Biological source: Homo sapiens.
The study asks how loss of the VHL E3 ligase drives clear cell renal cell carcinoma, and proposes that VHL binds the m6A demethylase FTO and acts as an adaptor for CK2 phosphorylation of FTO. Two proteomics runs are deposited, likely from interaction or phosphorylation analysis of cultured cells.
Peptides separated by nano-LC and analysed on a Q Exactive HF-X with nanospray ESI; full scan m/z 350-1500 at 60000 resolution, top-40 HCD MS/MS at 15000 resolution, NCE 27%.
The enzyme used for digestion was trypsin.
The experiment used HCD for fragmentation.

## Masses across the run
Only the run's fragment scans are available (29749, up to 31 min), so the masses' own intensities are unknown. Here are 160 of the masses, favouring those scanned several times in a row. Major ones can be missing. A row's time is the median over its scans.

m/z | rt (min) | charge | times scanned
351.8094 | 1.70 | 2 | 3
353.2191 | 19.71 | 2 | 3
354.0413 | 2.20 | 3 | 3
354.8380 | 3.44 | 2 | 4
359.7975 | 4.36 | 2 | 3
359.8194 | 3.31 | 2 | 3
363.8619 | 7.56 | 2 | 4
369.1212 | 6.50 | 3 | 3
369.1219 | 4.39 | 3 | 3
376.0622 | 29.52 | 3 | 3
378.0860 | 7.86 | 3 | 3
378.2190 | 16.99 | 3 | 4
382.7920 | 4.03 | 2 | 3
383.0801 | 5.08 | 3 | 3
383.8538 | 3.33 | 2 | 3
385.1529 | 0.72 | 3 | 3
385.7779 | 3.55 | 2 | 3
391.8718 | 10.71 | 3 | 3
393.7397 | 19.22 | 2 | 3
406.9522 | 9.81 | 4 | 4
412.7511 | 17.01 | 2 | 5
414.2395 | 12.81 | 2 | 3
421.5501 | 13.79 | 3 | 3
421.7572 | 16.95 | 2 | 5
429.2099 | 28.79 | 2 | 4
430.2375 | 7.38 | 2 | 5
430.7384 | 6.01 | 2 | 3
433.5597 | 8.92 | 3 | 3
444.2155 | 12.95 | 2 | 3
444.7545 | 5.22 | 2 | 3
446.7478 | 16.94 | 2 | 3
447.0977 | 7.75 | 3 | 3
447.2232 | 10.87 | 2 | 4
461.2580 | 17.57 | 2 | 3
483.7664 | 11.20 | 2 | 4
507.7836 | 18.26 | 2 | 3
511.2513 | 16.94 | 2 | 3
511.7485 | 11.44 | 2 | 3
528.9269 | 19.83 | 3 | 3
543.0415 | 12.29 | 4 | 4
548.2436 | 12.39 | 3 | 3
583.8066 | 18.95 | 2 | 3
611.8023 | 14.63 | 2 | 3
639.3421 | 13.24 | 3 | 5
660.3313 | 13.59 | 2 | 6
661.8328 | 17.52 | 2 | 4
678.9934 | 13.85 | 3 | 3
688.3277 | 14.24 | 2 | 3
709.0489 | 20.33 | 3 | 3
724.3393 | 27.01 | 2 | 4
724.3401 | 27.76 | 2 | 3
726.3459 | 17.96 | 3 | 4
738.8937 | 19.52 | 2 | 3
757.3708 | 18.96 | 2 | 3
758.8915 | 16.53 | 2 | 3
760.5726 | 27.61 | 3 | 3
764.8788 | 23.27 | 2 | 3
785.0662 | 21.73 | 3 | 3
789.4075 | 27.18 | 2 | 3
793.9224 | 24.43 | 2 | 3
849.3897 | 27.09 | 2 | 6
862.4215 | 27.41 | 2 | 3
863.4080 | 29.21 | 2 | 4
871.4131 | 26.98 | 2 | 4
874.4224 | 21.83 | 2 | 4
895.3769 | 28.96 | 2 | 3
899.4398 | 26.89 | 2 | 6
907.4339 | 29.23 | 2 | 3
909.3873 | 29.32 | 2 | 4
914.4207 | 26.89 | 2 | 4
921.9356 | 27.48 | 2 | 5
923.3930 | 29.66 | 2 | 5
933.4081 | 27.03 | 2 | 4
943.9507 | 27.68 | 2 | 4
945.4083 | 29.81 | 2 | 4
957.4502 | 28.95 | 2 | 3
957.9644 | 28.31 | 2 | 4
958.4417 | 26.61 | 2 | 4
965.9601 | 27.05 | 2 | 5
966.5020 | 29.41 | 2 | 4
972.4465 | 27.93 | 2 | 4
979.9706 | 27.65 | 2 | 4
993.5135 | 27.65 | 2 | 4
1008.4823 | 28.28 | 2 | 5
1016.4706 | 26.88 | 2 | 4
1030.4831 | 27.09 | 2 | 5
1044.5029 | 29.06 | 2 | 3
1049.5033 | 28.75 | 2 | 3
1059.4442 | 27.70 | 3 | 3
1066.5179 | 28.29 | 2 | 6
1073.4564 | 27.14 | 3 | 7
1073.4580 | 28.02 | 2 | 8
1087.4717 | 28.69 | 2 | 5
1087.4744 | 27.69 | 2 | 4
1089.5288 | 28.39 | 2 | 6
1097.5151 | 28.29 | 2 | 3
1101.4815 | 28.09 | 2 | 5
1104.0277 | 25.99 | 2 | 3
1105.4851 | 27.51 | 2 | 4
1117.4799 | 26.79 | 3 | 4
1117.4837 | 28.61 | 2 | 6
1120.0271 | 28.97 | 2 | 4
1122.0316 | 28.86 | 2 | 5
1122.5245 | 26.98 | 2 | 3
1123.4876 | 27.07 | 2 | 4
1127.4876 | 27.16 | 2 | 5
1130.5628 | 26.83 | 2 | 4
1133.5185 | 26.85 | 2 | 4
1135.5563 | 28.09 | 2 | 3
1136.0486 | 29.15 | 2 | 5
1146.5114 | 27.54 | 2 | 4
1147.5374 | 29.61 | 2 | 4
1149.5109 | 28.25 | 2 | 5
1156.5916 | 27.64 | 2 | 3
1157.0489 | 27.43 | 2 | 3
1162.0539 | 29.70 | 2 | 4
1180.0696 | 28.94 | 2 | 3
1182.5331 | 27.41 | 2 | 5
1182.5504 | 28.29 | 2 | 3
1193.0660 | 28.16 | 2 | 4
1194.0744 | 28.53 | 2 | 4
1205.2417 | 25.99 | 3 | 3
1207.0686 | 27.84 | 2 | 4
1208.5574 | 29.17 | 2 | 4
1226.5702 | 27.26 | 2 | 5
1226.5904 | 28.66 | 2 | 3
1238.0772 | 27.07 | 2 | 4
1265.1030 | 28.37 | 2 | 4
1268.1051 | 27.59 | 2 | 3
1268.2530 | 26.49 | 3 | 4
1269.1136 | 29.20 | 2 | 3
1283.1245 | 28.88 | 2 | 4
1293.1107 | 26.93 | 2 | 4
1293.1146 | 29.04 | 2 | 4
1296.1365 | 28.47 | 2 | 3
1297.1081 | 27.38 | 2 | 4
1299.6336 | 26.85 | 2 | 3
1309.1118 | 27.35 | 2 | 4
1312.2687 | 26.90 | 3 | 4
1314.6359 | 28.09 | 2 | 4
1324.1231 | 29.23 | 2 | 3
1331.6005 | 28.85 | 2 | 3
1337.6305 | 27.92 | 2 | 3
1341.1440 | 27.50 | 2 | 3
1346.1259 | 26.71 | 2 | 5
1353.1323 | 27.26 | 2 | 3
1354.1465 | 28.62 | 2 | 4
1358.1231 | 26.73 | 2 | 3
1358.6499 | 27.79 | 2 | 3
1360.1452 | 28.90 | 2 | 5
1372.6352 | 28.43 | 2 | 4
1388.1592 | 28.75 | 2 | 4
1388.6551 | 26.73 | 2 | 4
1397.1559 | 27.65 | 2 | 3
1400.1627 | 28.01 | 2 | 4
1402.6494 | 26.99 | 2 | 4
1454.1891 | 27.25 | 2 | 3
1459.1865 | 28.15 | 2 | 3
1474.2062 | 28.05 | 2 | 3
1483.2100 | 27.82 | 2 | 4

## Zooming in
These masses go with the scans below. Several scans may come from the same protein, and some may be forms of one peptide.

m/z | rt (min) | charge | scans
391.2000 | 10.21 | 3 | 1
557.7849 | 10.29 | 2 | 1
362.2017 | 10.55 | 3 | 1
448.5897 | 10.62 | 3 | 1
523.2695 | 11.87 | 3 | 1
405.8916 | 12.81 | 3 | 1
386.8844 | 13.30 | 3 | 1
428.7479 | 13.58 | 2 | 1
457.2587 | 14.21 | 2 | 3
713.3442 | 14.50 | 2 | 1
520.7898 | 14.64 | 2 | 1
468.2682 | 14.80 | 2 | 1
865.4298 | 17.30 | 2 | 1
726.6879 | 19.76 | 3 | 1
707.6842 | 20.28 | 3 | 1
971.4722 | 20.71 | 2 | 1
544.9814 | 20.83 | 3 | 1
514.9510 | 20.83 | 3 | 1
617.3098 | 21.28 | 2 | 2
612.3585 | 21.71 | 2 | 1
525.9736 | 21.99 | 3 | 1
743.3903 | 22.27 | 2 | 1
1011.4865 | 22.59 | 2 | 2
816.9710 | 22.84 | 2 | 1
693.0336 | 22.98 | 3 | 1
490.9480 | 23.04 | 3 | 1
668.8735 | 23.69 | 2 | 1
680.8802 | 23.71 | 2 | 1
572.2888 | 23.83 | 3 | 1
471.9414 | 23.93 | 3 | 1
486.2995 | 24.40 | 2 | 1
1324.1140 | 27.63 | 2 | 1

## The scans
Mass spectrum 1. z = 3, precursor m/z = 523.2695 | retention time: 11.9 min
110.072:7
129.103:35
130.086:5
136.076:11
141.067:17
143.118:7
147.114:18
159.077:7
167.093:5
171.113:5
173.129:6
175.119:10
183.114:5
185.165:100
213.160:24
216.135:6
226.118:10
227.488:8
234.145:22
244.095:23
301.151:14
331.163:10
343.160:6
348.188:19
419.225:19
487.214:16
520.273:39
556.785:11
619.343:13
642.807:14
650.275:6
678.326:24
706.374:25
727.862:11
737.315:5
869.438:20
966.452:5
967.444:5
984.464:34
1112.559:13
Ions assigned: 129.103: y1-H2O; 130.086: y1-NH3; 136.076: imm Y; 143.118: int(VA-CO); 147.114: y1; 171.113: int(VA); 185.165: a2; 213.160: b2; 216.135: y2-H2O; 234.145: y2; 244.095: int(AD(cam)); 301.151: int(D(cam)K); 331.163: y3-NH3; 343.160: int(VAD(cam)); 348.188: y3; 419.225: y4; 487.214: int(AD(cam)KD); 520.273: y5; 556.785: y10++; 619.343: y6; 642.807: y11++; 678.326: y12++; 706.374: y7; 727.862: y13++; 869.438: y8; 966.452: y9-H2O; 967.444: y9-NH3; 984.464: y9; 1112.559: y10
Candidate peptides:
* IVAD(cam)KDYSVTANSK - probable, 90%
Source protein: L-lactate dehydrogenase B chain (LDHB, P07195)

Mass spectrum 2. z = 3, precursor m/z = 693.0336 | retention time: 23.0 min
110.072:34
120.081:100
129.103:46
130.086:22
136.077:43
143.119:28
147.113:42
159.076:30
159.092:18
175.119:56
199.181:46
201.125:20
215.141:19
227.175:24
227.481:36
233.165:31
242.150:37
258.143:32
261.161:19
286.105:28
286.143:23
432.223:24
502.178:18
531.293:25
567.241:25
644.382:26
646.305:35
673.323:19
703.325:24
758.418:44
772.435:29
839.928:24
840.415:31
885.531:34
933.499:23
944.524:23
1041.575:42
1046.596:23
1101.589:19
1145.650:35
Ions assigned: 175.119: y1; 199.181: a2; 227.175: b2; 567.241: int(PPQED); 758.418: y6; 839.928: y15++; 944.524: y8; 1041.575: y9
Candidate peptides:
* ILATPPQEDAPSVD(cam)IANIR - unlikely, 35%
* none of these - likely, 65%
Source protein: Transketolase (TKT, P29401), if the peptide is right

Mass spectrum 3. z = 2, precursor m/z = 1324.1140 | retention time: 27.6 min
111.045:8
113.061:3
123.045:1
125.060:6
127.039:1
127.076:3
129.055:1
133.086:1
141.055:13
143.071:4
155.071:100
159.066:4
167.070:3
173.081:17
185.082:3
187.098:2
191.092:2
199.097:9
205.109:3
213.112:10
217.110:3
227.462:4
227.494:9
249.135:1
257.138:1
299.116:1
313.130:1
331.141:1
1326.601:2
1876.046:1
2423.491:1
Ions assigned: no ion series assigned
Candidate peptides: unknown

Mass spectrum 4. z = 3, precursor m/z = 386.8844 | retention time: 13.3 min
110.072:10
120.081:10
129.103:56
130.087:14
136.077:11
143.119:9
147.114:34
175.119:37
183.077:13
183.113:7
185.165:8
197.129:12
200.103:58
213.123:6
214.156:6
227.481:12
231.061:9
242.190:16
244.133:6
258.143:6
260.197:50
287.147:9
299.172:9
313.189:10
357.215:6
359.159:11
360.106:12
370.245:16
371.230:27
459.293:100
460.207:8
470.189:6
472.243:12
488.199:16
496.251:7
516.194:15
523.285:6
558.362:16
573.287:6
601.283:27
Ions assigned: 129.103: y1-H2O; 130.087: y1-NH3; 147.114: y1; 200.103: int(AQ); 231.061: int(DD); 242.190: b2; 260.197: y2; 299.172: int(VAQ); 313.189: int(AQL); 357.215: b3; 359.159: int(KDD); 360.106: int(DDE); 370.245: y3-H2O; 371.230: y3-NH3; 459.293: y4; 472.243: b4; 488.199: int(KDDE); 523.285: y9++; 558.362: y5; 573.287: a5; 601.283: b5
Candidate peptides:
* LKDDEVAQLK - confident, 99%
Source protein: L-lactate dehydrogenase B chain (LDHB, P07195)

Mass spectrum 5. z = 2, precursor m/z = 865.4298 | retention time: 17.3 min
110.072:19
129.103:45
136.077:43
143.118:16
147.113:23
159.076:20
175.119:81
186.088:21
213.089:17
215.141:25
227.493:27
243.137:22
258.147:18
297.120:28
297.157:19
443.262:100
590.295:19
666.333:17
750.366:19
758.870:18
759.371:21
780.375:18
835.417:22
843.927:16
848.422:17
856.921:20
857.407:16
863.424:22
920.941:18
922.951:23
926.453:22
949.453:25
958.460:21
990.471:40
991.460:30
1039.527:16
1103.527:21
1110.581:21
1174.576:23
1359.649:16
Ions assigned: 129.103: y1-H2O; 147.113: y1; 215.141: a2; 243.137: b2; 258.147: y2-NH3; 297.157: int(PAQ); 443.262: y4; 590.295: y5; 856.921: precursor-NH3++; 857.407: y7-H2O; 926.453: y8-CH4SO; 990.471: y8; 1103.527: y9; 1110.581: y10-CH4SO; 1174.576: y10; 1359.649: y12
Candidate peptides:
* LEQGQAIDD(cam)LM(ox)PAQK - unlikely, 35%
* LEQGQAID(cam)DLM(ox)PAQK - unlikely, 35%
* none of these - unlikely, 30%
Localization is not certain.
Source protein: Creatine kinase B-type (CKB, P12277), if the peptide is right

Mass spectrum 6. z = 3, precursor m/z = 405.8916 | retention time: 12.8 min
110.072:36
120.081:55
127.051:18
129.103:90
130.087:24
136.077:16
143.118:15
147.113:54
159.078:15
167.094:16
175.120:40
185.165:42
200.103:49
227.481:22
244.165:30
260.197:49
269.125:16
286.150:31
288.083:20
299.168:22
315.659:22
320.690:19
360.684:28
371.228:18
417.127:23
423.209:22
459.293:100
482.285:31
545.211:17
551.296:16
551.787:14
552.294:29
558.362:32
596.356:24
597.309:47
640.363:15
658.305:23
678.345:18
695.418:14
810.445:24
Ions assigned: 129.103: y1-H2O; 130.087: y1-NH3; 147.113: y1; 260.197: y2; 371.228: y3-NH3; 417.127: int(D(cam)DE); 459.293: y4; 551.787: y9++; 558.362: y5; 658.305: b5
Candidate peptides:
* LKD(cam)DEVAQLK - unlikely, 25%
* LKDD(cam)EVAQLK - unlikely, 25%
* LKDDE(cam)VAQLK - unlikely, 15%
* (cam)-LKDDEVAQLK - unlikely, 5%
* none of these - unlikely, 30%
Localization is not certain.
Source protein: L-lactate dehydrogenase B chain (LDHB, P07195), if the peptide is right

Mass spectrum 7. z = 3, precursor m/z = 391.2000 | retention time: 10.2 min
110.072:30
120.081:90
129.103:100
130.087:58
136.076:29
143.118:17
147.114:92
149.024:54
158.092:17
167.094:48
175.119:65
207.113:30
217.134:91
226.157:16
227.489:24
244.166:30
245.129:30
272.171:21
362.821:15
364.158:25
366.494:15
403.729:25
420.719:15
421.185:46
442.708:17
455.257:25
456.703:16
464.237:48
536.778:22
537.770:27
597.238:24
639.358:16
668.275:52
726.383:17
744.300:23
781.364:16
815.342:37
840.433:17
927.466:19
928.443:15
Ions assigned: 110.072: imm H; 120.081: imm F; 129.103: y1-H2O; 130.087: y1-NH3; 147.114: y1; 217.134: a2; 245.129: b2; 364.158: b6++; 420.719: y7++; 421.185: b7++; 456.703: b8++; 464.237: y8++; 537.770: y9++; 639.358: y5; 726.383: y6; 840.433: y7; 927.466: y8
Candidate peptides:
* PFSNSH(cam)NALK - probable, 90%
Source protein: Creatine kinase B-type (CKB, P12277)

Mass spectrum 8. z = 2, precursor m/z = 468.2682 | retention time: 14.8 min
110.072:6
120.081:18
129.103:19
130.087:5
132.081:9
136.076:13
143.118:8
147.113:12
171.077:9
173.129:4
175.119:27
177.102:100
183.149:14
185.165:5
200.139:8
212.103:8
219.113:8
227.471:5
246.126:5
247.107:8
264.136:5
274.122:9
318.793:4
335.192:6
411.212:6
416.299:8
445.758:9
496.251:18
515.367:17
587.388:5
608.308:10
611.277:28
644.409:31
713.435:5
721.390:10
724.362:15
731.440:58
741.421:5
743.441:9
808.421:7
Ions assigned: 120.081: imm F; 175.119: y1; 177.102: a1; 264.136: a2; 274.122: b2-H2O; 416.299: y3; 515.367: y4; 644.409: y5; 713.435: y6-H2O; 731.440: y6
Candidate peptides:
* (cam)-FSEVLKR - probable, 90%
Source protein: Creatine kinase B-type (CKB, P12277)

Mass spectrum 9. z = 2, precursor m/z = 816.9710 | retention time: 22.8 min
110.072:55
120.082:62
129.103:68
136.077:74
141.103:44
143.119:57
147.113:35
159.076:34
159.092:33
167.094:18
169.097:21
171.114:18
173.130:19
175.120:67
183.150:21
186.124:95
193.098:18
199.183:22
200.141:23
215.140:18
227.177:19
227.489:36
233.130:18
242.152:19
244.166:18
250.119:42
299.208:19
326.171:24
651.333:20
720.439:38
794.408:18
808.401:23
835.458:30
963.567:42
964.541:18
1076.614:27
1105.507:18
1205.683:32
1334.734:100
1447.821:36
Ions assigned: 120.082: imm F; 175.120: y1; 186.124: b1; 299.208: b2; 720.439: y6; 835.458: y7; 963.567: y8; 1205.683: y10; 1334.734: y11; 1447.821: y12
Candidate peptides:
* (cam)-KIEEIKDFLLTAR - possible, 55%
* K(cam)IEEIKDFLLTAR - unlikely, 35%
Localization is not certain.
Source protein: Large ribosomal subunit protein eL38 (RPL38, P63173)

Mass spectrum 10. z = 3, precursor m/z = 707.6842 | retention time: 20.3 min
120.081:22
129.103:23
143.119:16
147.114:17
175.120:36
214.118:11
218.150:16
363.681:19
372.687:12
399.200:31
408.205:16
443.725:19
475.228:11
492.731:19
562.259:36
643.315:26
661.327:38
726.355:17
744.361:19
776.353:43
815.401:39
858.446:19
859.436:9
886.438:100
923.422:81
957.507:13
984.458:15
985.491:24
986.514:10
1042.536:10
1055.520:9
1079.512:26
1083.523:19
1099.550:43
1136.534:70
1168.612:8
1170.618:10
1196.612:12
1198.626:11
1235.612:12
Ions assigned: 120.081: imm F; 175.120: y1; 214.118: int(GGV); 363.681: b8-H2O++; 372.687: b8++; 399.200: b9-H2O++; 408.205: b9++; 443.725: b10++; 475.228: y4; 562.259: y5; 643.315: b7; 661.327: y6; 726.355: b8-H2O; 744.361: b8; 776.353: y7; 815.401: b9; 858.446: a10; 886.438: b10; 923.422: y8; 957.507: a11; 985.491: b11; 1042.536: b12; 1079.512: y10; 1099.550: b13; 1136.534: y11; 1170.618: a14; 1198.626: b14; 1235.612: y12
Candidate peptides:
* RGTGGVDTAAVGGVFDVSNADR - confident, 99%
Source protein: Creatine kinase B-type (CKB, P12277)

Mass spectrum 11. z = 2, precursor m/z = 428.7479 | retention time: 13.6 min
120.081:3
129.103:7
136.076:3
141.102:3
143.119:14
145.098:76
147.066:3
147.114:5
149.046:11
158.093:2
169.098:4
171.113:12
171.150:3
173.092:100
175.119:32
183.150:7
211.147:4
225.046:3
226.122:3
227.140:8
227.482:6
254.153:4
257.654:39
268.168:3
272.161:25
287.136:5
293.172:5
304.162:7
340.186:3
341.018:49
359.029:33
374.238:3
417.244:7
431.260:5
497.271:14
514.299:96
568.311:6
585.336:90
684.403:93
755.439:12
Ions assigned: 141.102: int(AP-CO); 143.119: int(AV-CO); 145.098: a2; 158.093: y1-NH3; 169.098: int(AP); 171.113: int(AV); 173.092: b2; 175.119: y1; 183.150: int(PI-CO); 211.147: int(PI); 254.153: b3-H2O; 257.654: y4++; 268.168: int(VAP); 272.161: b3; 287.136: y2-NH3; 293.172: y5++; 304.162: y2; 340.186: int(PIE); 417.244: y3; 497.271: y4-NH3; 514.299: y4; 568.311: y5-NH3; 585.336: y5; 684.403: y6; 755.439: y7
Candidate peptides:
* TAVAPIER - confident, 99%
Source protein: ADP/ATP translocase 2 (SLC25A5, P05141) (or a close relative)

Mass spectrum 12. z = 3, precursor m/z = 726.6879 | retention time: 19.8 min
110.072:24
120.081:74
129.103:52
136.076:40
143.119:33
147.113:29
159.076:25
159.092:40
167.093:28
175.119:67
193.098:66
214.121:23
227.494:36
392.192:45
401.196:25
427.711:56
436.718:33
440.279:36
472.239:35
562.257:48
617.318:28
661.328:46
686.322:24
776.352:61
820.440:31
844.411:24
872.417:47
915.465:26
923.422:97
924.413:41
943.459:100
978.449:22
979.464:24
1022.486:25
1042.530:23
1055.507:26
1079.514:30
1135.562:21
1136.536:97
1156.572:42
Ions assigned: 120.081: imm F; 159.076: int(GT); 175.119: y1; 392.192: b8-H2O++; 401.196: b8++; 427.711: b9-H2O++; 436.718: b9++; 472.239: b10++; 562.257: y5; 661.328: y6; 776.352: y7; 872.417: b9; 915.465: a10; 923.422: y8; 943.459: b10; 1022.486: y9; 1042.530: b11; 1079.514: y10; 1136.536: y11; 1156.572: b13
Candidate peptides:
* RGTGGVD(cam)TAAVGGVFDVSNADR - possible, 40%
* (cam)-RGTGGVDTAAVGGVFDVSNADR - unlikely, 25%
* none of these - unlikely, 35%
Localization is not certain.
Source protein: Creatine kinase B-type (CKB, P12277), if the peptide is right

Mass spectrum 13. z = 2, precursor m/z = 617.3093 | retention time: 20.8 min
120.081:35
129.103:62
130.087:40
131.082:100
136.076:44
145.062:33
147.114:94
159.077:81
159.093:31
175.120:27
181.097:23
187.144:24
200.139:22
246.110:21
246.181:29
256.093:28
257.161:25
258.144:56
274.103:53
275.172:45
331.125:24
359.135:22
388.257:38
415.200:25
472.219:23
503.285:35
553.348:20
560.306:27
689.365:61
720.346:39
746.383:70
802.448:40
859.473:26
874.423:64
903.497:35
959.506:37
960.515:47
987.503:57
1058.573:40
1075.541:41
Ions assigned: 129.103: y1-H2O; 130.087: y1-NH3; 131.082: a2; 147.114: y1; 159.077: b2; 159.093: imm W; 246.110: a3; 256.093: b3-H2O; 257.161: y2-H2O; 258.144: y2-NH3; 274.103: b3; 275.172: y2; 359.135: int(WD(cam)); 388.257: y3; 472.219: int(LWD(cam)); 560.306: y4; 746.383: y5; 859.473: y6; 960.515: y7; 1075.541: y8
Candidate peptides:
* SADTLWD(cam)IQK - possible, 40%
* SAD(cam)TLWDIQK - unlikely, 30%
* none of these - unlikely, 30%
Localization is not certain.
Source protein: L-lactate dehydrogenase B chain (LDHB, P07195), if the peptide is right

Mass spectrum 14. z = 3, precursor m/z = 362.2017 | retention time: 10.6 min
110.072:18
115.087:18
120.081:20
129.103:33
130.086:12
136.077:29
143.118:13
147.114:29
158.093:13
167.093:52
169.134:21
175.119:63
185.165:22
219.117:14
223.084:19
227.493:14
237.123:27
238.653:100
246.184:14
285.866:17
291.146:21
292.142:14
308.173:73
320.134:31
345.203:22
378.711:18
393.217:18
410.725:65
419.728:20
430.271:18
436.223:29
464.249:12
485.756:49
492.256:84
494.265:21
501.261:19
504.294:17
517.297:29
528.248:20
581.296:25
Ions assigned: 110.072: imm H; 129.103: y1-H2O; 130.086: y1-NH3; 147.114: y1; 246.184: y2; 308.173: b2; 393.217: y3; 494.265: y4; 504.294: b4; 517.297: y5-CH4SO; 581.296: y5
Candidate peptides:
* IH(cam)PVSTM(ox)VK - possible, 40%
* (cam)-IHPVSTM(ox)VK - unlikely, 30%
* none of these - unlikely, 30%
Localization is not certain.
Source protein: L-lactate dehydrogenase B chain (LDHB, P07195), if the peptide is right

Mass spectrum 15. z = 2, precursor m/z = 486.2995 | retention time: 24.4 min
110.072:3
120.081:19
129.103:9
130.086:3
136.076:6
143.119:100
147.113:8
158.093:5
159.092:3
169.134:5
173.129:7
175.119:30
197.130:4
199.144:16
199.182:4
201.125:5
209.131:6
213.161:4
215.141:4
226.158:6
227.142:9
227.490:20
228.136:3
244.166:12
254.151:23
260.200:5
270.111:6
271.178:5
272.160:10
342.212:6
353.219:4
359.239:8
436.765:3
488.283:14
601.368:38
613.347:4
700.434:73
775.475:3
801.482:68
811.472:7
Ions assigned: 143.119: a1; 158.093: y1-NH3; 173.129: int(TV-CO); 175.119: y1; 201.125: int(TV); 213.161: int(VL); 244.166: a2; 254.151: b2-H2O; 271.178: y2-NH3; 272.160: b2; 342.212: y3-NH3; 353.219: b3-H2O; 359.239: y3; 488.283: y4; 601.368: y5; 613.347: b5; 700.434: y6; 801.482: y7
Candidate peptides:
* (cam)-ITVLEALR - probable, 85%
* none of these - unlikely, 15%
Source protein: ATPase family AAA domain-containing protein 3A (ATAD3A, Q9NVI7) (or a close relative)

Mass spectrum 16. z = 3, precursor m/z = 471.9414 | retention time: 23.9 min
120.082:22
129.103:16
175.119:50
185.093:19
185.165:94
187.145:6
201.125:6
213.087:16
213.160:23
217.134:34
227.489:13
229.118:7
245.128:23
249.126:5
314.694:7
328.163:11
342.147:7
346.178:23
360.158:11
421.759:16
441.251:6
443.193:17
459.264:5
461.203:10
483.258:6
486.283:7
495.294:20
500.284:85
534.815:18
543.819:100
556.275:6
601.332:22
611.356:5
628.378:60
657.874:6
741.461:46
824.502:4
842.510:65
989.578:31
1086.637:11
Ions assigned: 120.082: imm F; 175.119: y1; 185.093: int(DP-CO); 185.165: a2; 201.125: int(LD-CO); 213.087: int(DP); 213.160: b2; 217.134: int(PF-CO); 229.118: int(LD); 245.128: int(PF); 249.126: int(FT); 314.694: y5++; 328.163: int(PFT-H2O); 346.178: int(PFT); 360.158: int(DPF); 421.759: y7++; 459.264: int(PFTI); 461.203: int(DPFT); 483.258: y4-NH3; 486.283: y8-H2O++; 495.294: y8++; 500.284: y4; 534.815: y9-H2O++; 543.819: y9++; 601.332: y10++; 611.356: y5-NH3; 628.378: y5; 657.874: y11++; 741.461: y6; 824.502: y7-H2O; 842.510: y7; 989.578: y8; 1086.637: y9
Candidate peptides:
* VLDPFTIKPLDR - confident, 99%
Source protein: Transketolase (TKT, P29401)

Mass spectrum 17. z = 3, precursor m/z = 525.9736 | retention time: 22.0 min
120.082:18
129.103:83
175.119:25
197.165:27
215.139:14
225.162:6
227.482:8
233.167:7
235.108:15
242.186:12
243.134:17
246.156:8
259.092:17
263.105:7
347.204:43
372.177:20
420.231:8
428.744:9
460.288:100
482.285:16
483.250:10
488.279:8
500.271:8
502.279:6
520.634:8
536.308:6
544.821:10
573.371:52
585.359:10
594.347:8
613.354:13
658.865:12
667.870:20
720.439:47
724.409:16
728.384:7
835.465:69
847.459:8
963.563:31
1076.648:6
Ions assigned: 120.082: imm F; 175.119: y1; 215.139: int(LT); 225.162: b2-NH3; 235.108: int(DF-CO); 242.186: b2; 243.134: int(IE); 246.156: y2; 259.092: int(EE); 263.105: int(DF); 347.204: y3; 372.177: int(IEE); 420.231: b7-NH3++; 428.744: b7++; 460.288: y4; 482.285: y8++; 483.250: b4-NH3; 500.271: b4; 502.279: b8++; 573.371: y5; 585.359: a5; 594.347: y10-H2O++; 613.354: b5; 658.865: y11-H2O++; 667.870: y11++; 720.439: y6; 724.409: y12++; 835.465: y7; 963.563: y8; 1076.648: y9
Candidate peptides:
* KIEEIKDFLLTAR - confident, 99%
Source protein: Large ribosomal subunit protein eL38 (RPL38, P63173)

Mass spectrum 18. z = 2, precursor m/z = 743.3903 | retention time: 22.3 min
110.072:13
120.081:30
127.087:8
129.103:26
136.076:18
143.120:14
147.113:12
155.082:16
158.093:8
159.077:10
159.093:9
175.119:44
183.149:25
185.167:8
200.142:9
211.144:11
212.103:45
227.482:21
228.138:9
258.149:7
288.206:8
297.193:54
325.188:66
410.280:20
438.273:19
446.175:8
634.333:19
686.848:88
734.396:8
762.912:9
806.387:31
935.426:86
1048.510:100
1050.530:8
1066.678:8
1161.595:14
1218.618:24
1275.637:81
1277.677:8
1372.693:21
Ions assigned: 127.087: int(PG-CO); 155.082: int(PG); 158.093: y1-NH3; 175.119: y1; 183.149: a2; 211.144: b2; 212.103: int(PGG); 288.206: y2; 297.193: a4; 325.188: b4; 410.280: a5; 438.273: b5; 634.333: y5; 686.848: y12++; 806.387: y6; 935.426: y7; 1048.510: y8; 1161.595: y9; 1218.618: y10; 1275.637: y11; 1372.693: y12
Candidate peptides:
* IPGGIIED(cam)SC(cam)VLR - likely, 75%
* none of these - unlikely, 25%
Source protein: T-complex protein 1 subunit gamma (CCT3, P49368), if the peptide is right

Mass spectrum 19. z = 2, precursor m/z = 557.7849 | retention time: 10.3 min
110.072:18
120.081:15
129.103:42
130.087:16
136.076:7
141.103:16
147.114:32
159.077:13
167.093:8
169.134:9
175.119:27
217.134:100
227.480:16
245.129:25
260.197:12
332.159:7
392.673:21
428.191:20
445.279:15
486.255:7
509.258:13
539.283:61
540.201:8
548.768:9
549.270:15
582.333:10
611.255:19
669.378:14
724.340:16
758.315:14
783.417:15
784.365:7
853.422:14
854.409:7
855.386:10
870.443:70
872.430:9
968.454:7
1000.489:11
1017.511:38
Compared with scan 7, the neutral mass is about 57.02 Da lighter. Shared peaks include that scan's b2 and y1. Moved by the same mass, divided by the ion's charge: that scan's b7++ to 392.673, b8++ to 428.191, y5 to 582.333, y7 to 783.417, y8 to 870.443.
Ions assigned: 110.072: imm H; 120.081: imm F; 129.103: y1-H2O; 130.087: y1-NH3; 147.114: y1; 217.134: a2; 245.129: b2; 260.197: y2; 332.159: b3; 392.673: b7++; 428.191: b8++; 445.279: y4; 509.258: y9++; 549.270: precursor-NH3++; 582.333: y5; 669.378: y6; 783.417: y7; 853.422: y8-NH3; 855.386: b8; 870.443: y8; 968.454: b9; 1000.489: y9-NH3; 1017.511: y9
Candidate peptides:
* PFSNSHNALK - confident, 99%
Source protein: Creatine kinase B-type (CKB, P12277)

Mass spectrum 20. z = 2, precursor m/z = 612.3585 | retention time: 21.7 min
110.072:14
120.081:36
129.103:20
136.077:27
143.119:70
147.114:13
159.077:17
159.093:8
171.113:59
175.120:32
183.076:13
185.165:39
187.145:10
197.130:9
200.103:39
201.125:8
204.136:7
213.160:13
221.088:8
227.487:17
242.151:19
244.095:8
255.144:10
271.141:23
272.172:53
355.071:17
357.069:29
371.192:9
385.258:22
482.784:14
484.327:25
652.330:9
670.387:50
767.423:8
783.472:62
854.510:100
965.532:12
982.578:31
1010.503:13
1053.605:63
Ions assigned: 143.119: a2; 171.113: b2; 175.120: y1; 185.165: int(VI-CO); 200.103: int(AQ); 213.160: int(VI); 242.151: b3; 255.144: y2-NH3; 271.141: int(AQA); 272.172: y2; 371.192: int(ALE(cam)); 385.258: y3; 482.784: y8-H2O++; 484.327: y4; 670.387: y5; 783.472: y6; 854.510: y7; 965.532: y8-NH3; 982.578: y8; 1053.605: y9
Candidate peptides:
* AVAQALE(cam)VIPR - probable, 90%
Source protein: T-complex protein 1 subunit gamma (CCT3, P49368)

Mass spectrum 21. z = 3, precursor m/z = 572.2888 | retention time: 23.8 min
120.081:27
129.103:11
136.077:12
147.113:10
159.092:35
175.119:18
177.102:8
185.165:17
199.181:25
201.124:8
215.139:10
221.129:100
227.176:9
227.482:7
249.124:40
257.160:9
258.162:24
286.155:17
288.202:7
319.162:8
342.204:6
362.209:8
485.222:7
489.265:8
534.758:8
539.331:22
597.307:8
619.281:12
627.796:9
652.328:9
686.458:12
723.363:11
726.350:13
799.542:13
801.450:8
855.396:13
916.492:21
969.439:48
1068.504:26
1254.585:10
Ions assigned: 120.081: imm F; 159.092: imm W; 175.119: y1; 221.129: a2; 249.124: b2; 258.162: int(VW-CO); 286.155: int(VW); 288.202: y2; 362.209: b3; 485.222: y7++; 534.758: y8++; 597.307: y4; 619.281: y9-NH3++; 627.796: y9++; 726.350: y5; 855.396: y6; 969.439: y7; 1068.504: y8; 1254.585: y9
Candidate peptides:
* TFLVWVNEEDH(cam)LR - unlikely, 35%
* TFLVWVNEED(cam)HLR - unlikely, 35%
* none of these - unlikely, 30%
Localization is not certain.
Source protein: Creatine kinase B-type (CKB, P12277), if the peptide is right

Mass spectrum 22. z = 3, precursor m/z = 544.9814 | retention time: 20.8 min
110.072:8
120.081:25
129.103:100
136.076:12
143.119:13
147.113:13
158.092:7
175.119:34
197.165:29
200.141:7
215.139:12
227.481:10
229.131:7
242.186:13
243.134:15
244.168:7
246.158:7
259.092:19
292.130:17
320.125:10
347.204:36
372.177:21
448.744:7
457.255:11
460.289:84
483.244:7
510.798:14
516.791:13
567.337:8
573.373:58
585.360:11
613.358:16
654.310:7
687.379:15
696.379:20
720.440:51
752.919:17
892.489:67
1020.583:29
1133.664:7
Compared with scan 17, this peptide measures about 57.02 Da heavier. Shared peaks include that scan's b2, b5, y1, y2, y3, y4, y5 and y6. Shifted by that mass, divided by the ion's charge: that scan's b7++ to 457.255, y7 to 892.489, y8 to 1020.583, y8++ to 510.798, y9 to 1133.664.
Ions assigned: 120.081: imm F; 158.092: y1-NH3; 175.119: y1; 215.139: int(LT); 229.131: y2-NH3; 242.186: b2; 243.134: int(IE); 246.158: y2; 259.092: int(EE); 292.130: int(D(cam)F-CO); 320.125: int(D(cam)F); 347.204: y3; 372.177: int(IEE); 448.744: b7-NH3++; 457.255: b7++; 460.289: y4; 483.244: b4-NH3; 510.798: y8++; 567.337: y9++; 573.373: y5; 585.360: a5; 613.358: b5; 687.379: y11-H2O++; 696.379: y11++; 720.440: y6; 752.919: y12++; 892.489: y7; 1020.583: y8; 1133.664: y9
Candidate peptides:
* KIEEIKD(cam)FLLTAR - probable, 90%
Source protein: Large ribosomal subunit protein eL38 (RPL38, P63173)

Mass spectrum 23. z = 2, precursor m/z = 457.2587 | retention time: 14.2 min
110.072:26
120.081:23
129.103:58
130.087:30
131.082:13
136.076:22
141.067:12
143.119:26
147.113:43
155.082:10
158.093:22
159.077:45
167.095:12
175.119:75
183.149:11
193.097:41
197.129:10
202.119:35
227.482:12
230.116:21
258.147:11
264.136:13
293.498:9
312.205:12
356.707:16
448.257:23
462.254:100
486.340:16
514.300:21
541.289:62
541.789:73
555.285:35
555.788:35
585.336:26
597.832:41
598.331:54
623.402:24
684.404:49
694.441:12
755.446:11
Compared with scan 11, the neutral mass is about 57.02 Da heavier. The peaks in common include that scan's y1, y4, y5, y6 and y7. Moved by the same mass: that scan's b2 to 230.116.
Ions assigned: 131.082: a1; 158.093: y1-NH3; 159.077: b1; 175.119: y1; 202.119: a2; 230.116: b2; 448.257: precursor-H2O++; 514.300: y4; 585.336: y5; 684.404: y6; 755.446: y7
Candidate peptides:
* (cam)-TAVAPIER - likely, 80%
* none of these - unlikely, 20%
Source protein: ADP/ATP translocase 2 (SLC25A5, P05141) (or a close relative), if the peptide is right

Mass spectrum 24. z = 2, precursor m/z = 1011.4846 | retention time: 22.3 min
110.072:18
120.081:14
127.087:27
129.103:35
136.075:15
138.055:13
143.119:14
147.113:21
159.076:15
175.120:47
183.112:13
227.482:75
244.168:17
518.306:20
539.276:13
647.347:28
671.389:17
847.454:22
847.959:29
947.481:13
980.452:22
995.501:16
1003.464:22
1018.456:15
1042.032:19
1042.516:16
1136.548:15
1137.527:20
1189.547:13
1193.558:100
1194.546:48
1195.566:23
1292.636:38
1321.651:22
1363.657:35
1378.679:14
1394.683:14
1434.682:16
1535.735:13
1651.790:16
Ions assigned: 120.081: imm F; 159.076: b2; 175.120: y1; 980.452: y8; 1042.516: b13; 1136.548: y10; 1193.558: y11; 1292.636: y12; 1363.657: y13; 1434.682: y14; 1535.735: y15
Candidate peptides:
* GTGGVDTAAVGGVFD(cam)VSNADR - unlikely, 20%
* GTGGVDTAAVGGVFDVSNAD(cam)R - unlikely, 20%
* none of these - possible, 60%
Localization is not certain.
Source protein: Creatine kinase B-type (CKB, P12277), if the peptide is right

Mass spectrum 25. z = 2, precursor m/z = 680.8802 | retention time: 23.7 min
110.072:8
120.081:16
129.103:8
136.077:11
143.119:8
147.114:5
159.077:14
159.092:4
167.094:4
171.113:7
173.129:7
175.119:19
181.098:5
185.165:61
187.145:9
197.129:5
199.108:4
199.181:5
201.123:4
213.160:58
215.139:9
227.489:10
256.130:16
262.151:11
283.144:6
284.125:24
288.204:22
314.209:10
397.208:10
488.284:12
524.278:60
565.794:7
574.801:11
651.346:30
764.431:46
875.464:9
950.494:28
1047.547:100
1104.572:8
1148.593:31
Ions assigned: 136.077: imm Y; 171.113: int(TP-CO); 175.119: y1; 181.098: int(TP-H2O); 185.165: a2; 187.145: int(LT-CO); 197.129: int(LT-H2O); 199.108: int(TP); 213.160: b2; 215.139: int(LT); 256.130: int(PE(cam)-CO); 284.125: int(PE(cam)); 288.204: y2; 314.209: b3; 397.208: int(PE(cam)L); 488.284: y4; 524.278: y8++; 565.794: y9-H2O++; 574.801: y9++; 651.346: y5; 764.431: y6; 950.494: y7; 1047.547: y8; 1148.593: y9
Candidate peptides:
* VLTPE(cam)LYAELR - probable, 90%
Source protein: Creatine kinase B-type (CKB, P12277)

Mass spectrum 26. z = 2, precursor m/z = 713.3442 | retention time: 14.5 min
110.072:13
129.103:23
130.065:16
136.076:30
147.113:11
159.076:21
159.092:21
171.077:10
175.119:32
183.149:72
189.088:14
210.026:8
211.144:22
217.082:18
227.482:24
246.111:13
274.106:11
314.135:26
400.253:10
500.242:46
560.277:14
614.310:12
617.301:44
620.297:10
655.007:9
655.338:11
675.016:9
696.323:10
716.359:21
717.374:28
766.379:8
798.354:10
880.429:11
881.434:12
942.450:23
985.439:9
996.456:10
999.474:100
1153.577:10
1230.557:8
Ions assigned: 129.103: y1-H2O; 147.113: y1; 189.088: a2; 217.082: b2; 314.135: b3; 400.253: y4; 500.242: y9++; 716.359: y7; 999.474: y9
Candidate peptides:
* SEPIPE(cam)SNDGPVK - likely, 70%
* none of these - unlikely, 30%
Source protein: Protein disulfide-isomerase A3 (PDIA3, P30101), if the peptide is right

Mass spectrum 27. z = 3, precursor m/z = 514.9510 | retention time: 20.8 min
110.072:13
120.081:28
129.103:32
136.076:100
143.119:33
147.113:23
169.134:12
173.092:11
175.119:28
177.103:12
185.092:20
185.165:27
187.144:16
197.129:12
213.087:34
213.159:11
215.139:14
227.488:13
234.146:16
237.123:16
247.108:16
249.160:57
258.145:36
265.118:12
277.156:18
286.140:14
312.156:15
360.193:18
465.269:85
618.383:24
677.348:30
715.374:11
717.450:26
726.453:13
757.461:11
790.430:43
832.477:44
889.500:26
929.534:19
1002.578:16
Ions assigned: 129.103: y1-H2O; 136.076: imm Y; 147.113: y1; 249.160: a2; 258.145: y2-H2O; 277.156: b2; 677.348: y5; 790.430: y6; 889.500: y7; 1002.578: y8
Candidate peptides:
* YLYTLVITD(cam)KEK - likely, 65%
* none of these - unlikely, 35%
Source protein: Large ribosomal subunit protein eL38 (RPL38, P63173), if the peptide is right

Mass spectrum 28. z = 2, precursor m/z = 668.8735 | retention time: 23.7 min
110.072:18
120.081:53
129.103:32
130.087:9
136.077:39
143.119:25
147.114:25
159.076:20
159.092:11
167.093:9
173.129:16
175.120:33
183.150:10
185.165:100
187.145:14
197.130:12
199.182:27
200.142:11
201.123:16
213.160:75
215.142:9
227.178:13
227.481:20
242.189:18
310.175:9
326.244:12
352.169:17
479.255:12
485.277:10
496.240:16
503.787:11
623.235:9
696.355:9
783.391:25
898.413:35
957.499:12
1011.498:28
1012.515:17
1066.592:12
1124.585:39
Ions assigned: 129.103: y1-H2O; 130.087: y1-NH3; 136.077: imm Y; 147.114: y1; 173.129: int(SL-CO); 185.165: a2; 199.182: int(LL-CO); 201.123: int(SL); 213.160: b2; 227.178: int(LL); 310.175: y2; 326.244: b3; 496.240: y3; 696.355: y5; 783.391: y6; 898.413: y7; 1011.498: y8; 1124.585: y9
Candidate peptides:
* IVLLDSSLE(cam)YK - probable, 90%
Source protein: T-complex protein 1 subunit gamma (CCT3, P49368)

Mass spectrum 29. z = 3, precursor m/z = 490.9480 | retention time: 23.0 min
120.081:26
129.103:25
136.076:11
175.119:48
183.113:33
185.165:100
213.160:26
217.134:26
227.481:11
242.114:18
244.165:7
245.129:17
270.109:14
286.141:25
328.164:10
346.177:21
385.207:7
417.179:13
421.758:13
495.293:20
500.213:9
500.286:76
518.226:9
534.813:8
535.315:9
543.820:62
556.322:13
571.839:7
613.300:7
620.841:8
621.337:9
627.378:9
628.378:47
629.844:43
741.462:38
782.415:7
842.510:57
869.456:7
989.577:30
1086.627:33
Against scan 16, the neutral mass is about 57.02 Da heavier. Shared peaks include that scan's y5, y6, y7, y7++, y8, y8++, y9 and y9++. Moved by the same mass, divided by the ion's charge: that scan's y10++ to 629.844.
Ions assigned: 120.081: imm F; 175.119: y1; 185.165: a2; 213.160: b2; 217.134: int(PF-CO); 242.114: int(D(cam)P-CO); 245.129: int(PF); 270.109: int(D(cam)P); 286.141: int(LD(cam)); 328.164: int(PFT-H2O); 346.177: int(PFT); 385.207: b3; 417.179: int(D(cam)PF); 421.758: y7++; 495.293: y8++; 500.286: y4; 518.226: int(D(cam)PFT); 534.813: b9++; 535.315: b9++ isotope; 543.820: y9++; 620.841: y10-H2O++; 621.337: y10-H2O++ isotope; 628.378: y5; 629.844: y10++; 741.462: y6; 842.510: y7; 989.577: y8; 1086.627: y9
Candidate peptides:
* VLD(cam)PFTIKPLDR - probable, 90%
Source protein: Transketolase (TKT, P29401)

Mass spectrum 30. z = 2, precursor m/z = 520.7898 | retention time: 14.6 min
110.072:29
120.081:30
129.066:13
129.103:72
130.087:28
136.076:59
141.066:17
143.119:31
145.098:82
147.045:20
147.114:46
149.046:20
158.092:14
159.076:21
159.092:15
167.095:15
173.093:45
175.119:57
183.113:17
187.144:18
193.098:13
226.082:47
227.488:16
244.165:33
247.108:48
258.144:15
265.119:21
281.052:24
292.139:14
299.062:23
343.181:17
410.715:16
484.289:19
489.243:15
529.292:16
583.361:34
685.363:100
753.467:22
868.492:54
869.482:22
Ions assigned: 110.072: imm H; 129.103: y1-H2O; 130.087: y1-NH3; 145.098: a2; 147.114: y1; 173.093: b2; 484.289: y4; 583.361: y5; 753.467: y7; 868.492: y8
Candidate peptides:
* TADGIVSHLK - confident, 99%
Source protein: Protein disulfide-isomerase A3 (PDIA3, P30101)

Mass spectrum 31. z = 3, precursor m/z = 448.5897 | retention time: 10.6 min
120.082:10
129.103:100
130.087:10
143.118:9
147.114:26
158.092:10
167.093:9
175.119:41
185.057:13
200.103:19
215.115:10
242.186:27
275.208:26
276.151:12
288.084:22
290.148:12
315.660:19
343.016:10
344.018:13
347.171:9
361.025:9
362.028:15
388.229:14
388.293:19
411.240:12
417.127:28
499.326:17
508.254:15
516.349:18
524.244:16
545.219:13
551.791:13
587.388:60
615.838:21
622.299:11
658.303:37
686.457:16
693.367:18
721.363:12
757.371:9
Ions assigned: 129.103: y1-H2O; 130.087: y1-NH3; 147.114: y1; 242.186: b2; 275.208: y2; 388.293: y3; 417.127: int(D(cam)DE); 499.326: y4-NH3; 516.349: y4; 545.219: int(KD(cam)DE); 551.791: y9++; 587.388: y5; 615.838: y10++; 658.303: b5; 686.457: y6; 757.371: b6
Candidate peptides:
* LKD(cam)DEVAQLKK - unlikely, 30%
* LKDD(cam)EVAQLKK - unlikely, 30%
* LKDDE(cam)VAQLKK - unlikely, 15%
* none of these - unlikely, 25%
Localization is not certain.
Source protein: L-lactate dehydrogenase B chain (LDHB, P07195), if the peptide is right

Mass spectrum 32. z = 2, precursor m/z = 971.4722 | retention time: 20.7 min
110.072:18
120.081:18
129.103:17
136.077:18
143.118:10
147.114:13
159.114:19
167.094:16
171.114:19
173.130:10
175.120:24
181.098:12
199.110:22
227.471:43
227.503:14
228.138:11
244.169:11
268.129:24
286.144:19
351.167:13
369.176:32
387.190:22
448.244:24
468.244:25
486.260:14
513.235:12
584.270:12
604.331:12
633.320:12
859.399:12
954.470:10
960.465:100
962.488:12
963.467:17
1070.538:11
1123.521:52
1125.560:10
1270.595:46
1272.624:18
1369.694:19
Ions assigned: 120.081: imm F; 129.103: y1-H2O; 136.077: imm Y; 147.114: y1; 159.114: a2; 387.190: int(PTST); 448.244: y4; 486.260: int(PTSTV); 513.235: int(PSD(cam)GV); 584.270: int(PSD(cam)GVA); 604.331: y6; 960.465: y9; 962.488: precursor-H2O++; 1123.521: y10; 1270.595: y11
Candidate peptides:
* SVPTSTVFYPSD(cam)GVATEK - unlikely, 35%
* none of these - likely, 65%
Source protein: Transketolase (TKT, P29401), if the peptide is right

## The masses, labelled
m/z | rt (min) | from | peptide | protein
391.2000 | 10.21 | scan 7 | PFSNSH(cam)NALK | CKB
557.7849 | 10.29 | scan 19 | PFSNSHNALK | CKB
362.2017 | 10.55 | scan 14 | IH(cam)PVSTM(ox)VK (only a guess) | LDHB, if the peptide is right
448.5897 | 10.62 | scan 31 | LKD(cam)DEVAQLKK (only a guess) | LDHB, if the peptide is right
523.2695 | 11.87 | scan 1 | IVAD(cam)KDYSVTANSK | LDHB
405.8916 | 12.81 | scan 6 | LKD(cam)DEVAQLK (only a guess) | LDHB, if the peptide is right
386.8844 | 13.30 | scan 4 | LKDDEVAQLK | LDHB
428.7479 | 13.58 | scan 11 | TAVAPIER | SLC25A5 (or a close relative)
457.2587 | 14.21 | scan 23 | (cam)-TAVAPIER (uncertain) | SLC25A5 (or a close relative), if the peptide is right
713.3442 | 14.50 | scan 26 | SEPIPE(cam)SNDGPVK (uncertain) | PDIA3, if the peptide is right
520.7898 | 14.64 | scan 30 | TADGIVSHLK | PDIA3
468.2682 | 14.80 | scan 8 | (cam)-FSEVLKR | CKB
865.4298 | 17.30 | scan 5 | LEQGQAIDD(cam)LM(ox)PAQK (only a guess) | CKB, if the peptide is right
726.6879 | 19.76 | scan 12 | RGTGGVD(cam)TAAVGGVFDVSNADR (only a guess) | CKB, if the peptide is right
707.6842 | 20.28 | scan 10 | RGTGGVDTAAVGGVFDVSNADR | CKB
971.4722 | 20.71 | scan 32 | SVPTSTVFYPSD(cam)GVATEK (only a guess) | TKT, if the peptide is right
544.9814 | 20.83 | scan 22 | KIEEIKD(cam)FLLTAR | RPL38
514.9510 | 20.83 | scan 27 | YLYTLVITD(cam)KEK (uncertain) | RPL38, if the peptide is right
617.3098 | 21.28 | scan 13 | SADTLWD(cam)IQK (only a guess) | LDHB, if the peptide is right
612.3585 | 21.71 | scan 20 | AVAQALE(cam)VIPR | CCT3
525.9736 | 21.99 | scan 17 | KIEEIKDFLLTAR | RPL38
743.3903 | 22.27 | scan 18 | IPGGIIED(cam)SC(cam)VLR (uncertain) | CCT3, if the peptide is right
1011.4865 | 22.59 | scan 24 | GTGGVDTAAVGGVFD(cam)VSNADR (only a guess) | CKB, if the peptide is right
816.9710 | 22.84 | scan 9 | (cam)-KIEEIKDFLLTAR (site uncertain) | RPL38
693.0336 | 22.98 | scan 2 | ILATPPQEDAPSVD(cam)IANIR (only a guess) | TKT, if the peptide is right
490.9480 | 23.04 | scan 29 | VLD(cam)PFTIKPLDR | TKT
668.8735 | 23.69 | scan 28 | IVLLDSSLE(cam)YK | CCT3
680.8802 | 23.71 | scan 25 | VLTPE(cam)LYAELR | CKB
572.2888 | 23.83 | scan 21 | TFLVWVNEEDH(cam)LR (only a guess) | CKB, if the peptide is right
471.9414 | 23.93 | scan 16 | VLDPFTIKPLDR | TKT
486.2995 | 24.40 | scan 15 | (cam)-ITVLEALR | ATAD3A (or a close relative)
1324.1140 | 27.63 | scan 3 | no label | -

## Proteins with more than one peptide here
- Scans 1 and 4: 2 peptides of L-lactate dehydrogenase B chain (LDHB, P07195). These scans cover residues 78-91 and 309-318 of its 334 residues. Scans 6, 13, 14 and 31 may belong here too.
- Scans 7, 8, 10, 19 and 25: 4 peptides of Creatine kinase B-type (CKB, P12277). These scans cover residues 2-11, 33-43, 308-314 and 320-341 of its 381 residues. Scans 5, 12, 21 and 24 may belong here too.
- Scans 20 and 28: 2 peptides of T-complex protein 1 subunit gamma (CCT3, P49368). These scans cover residues 238-248 and 439-449 of its 545 residues. Scan 18 may belong here too.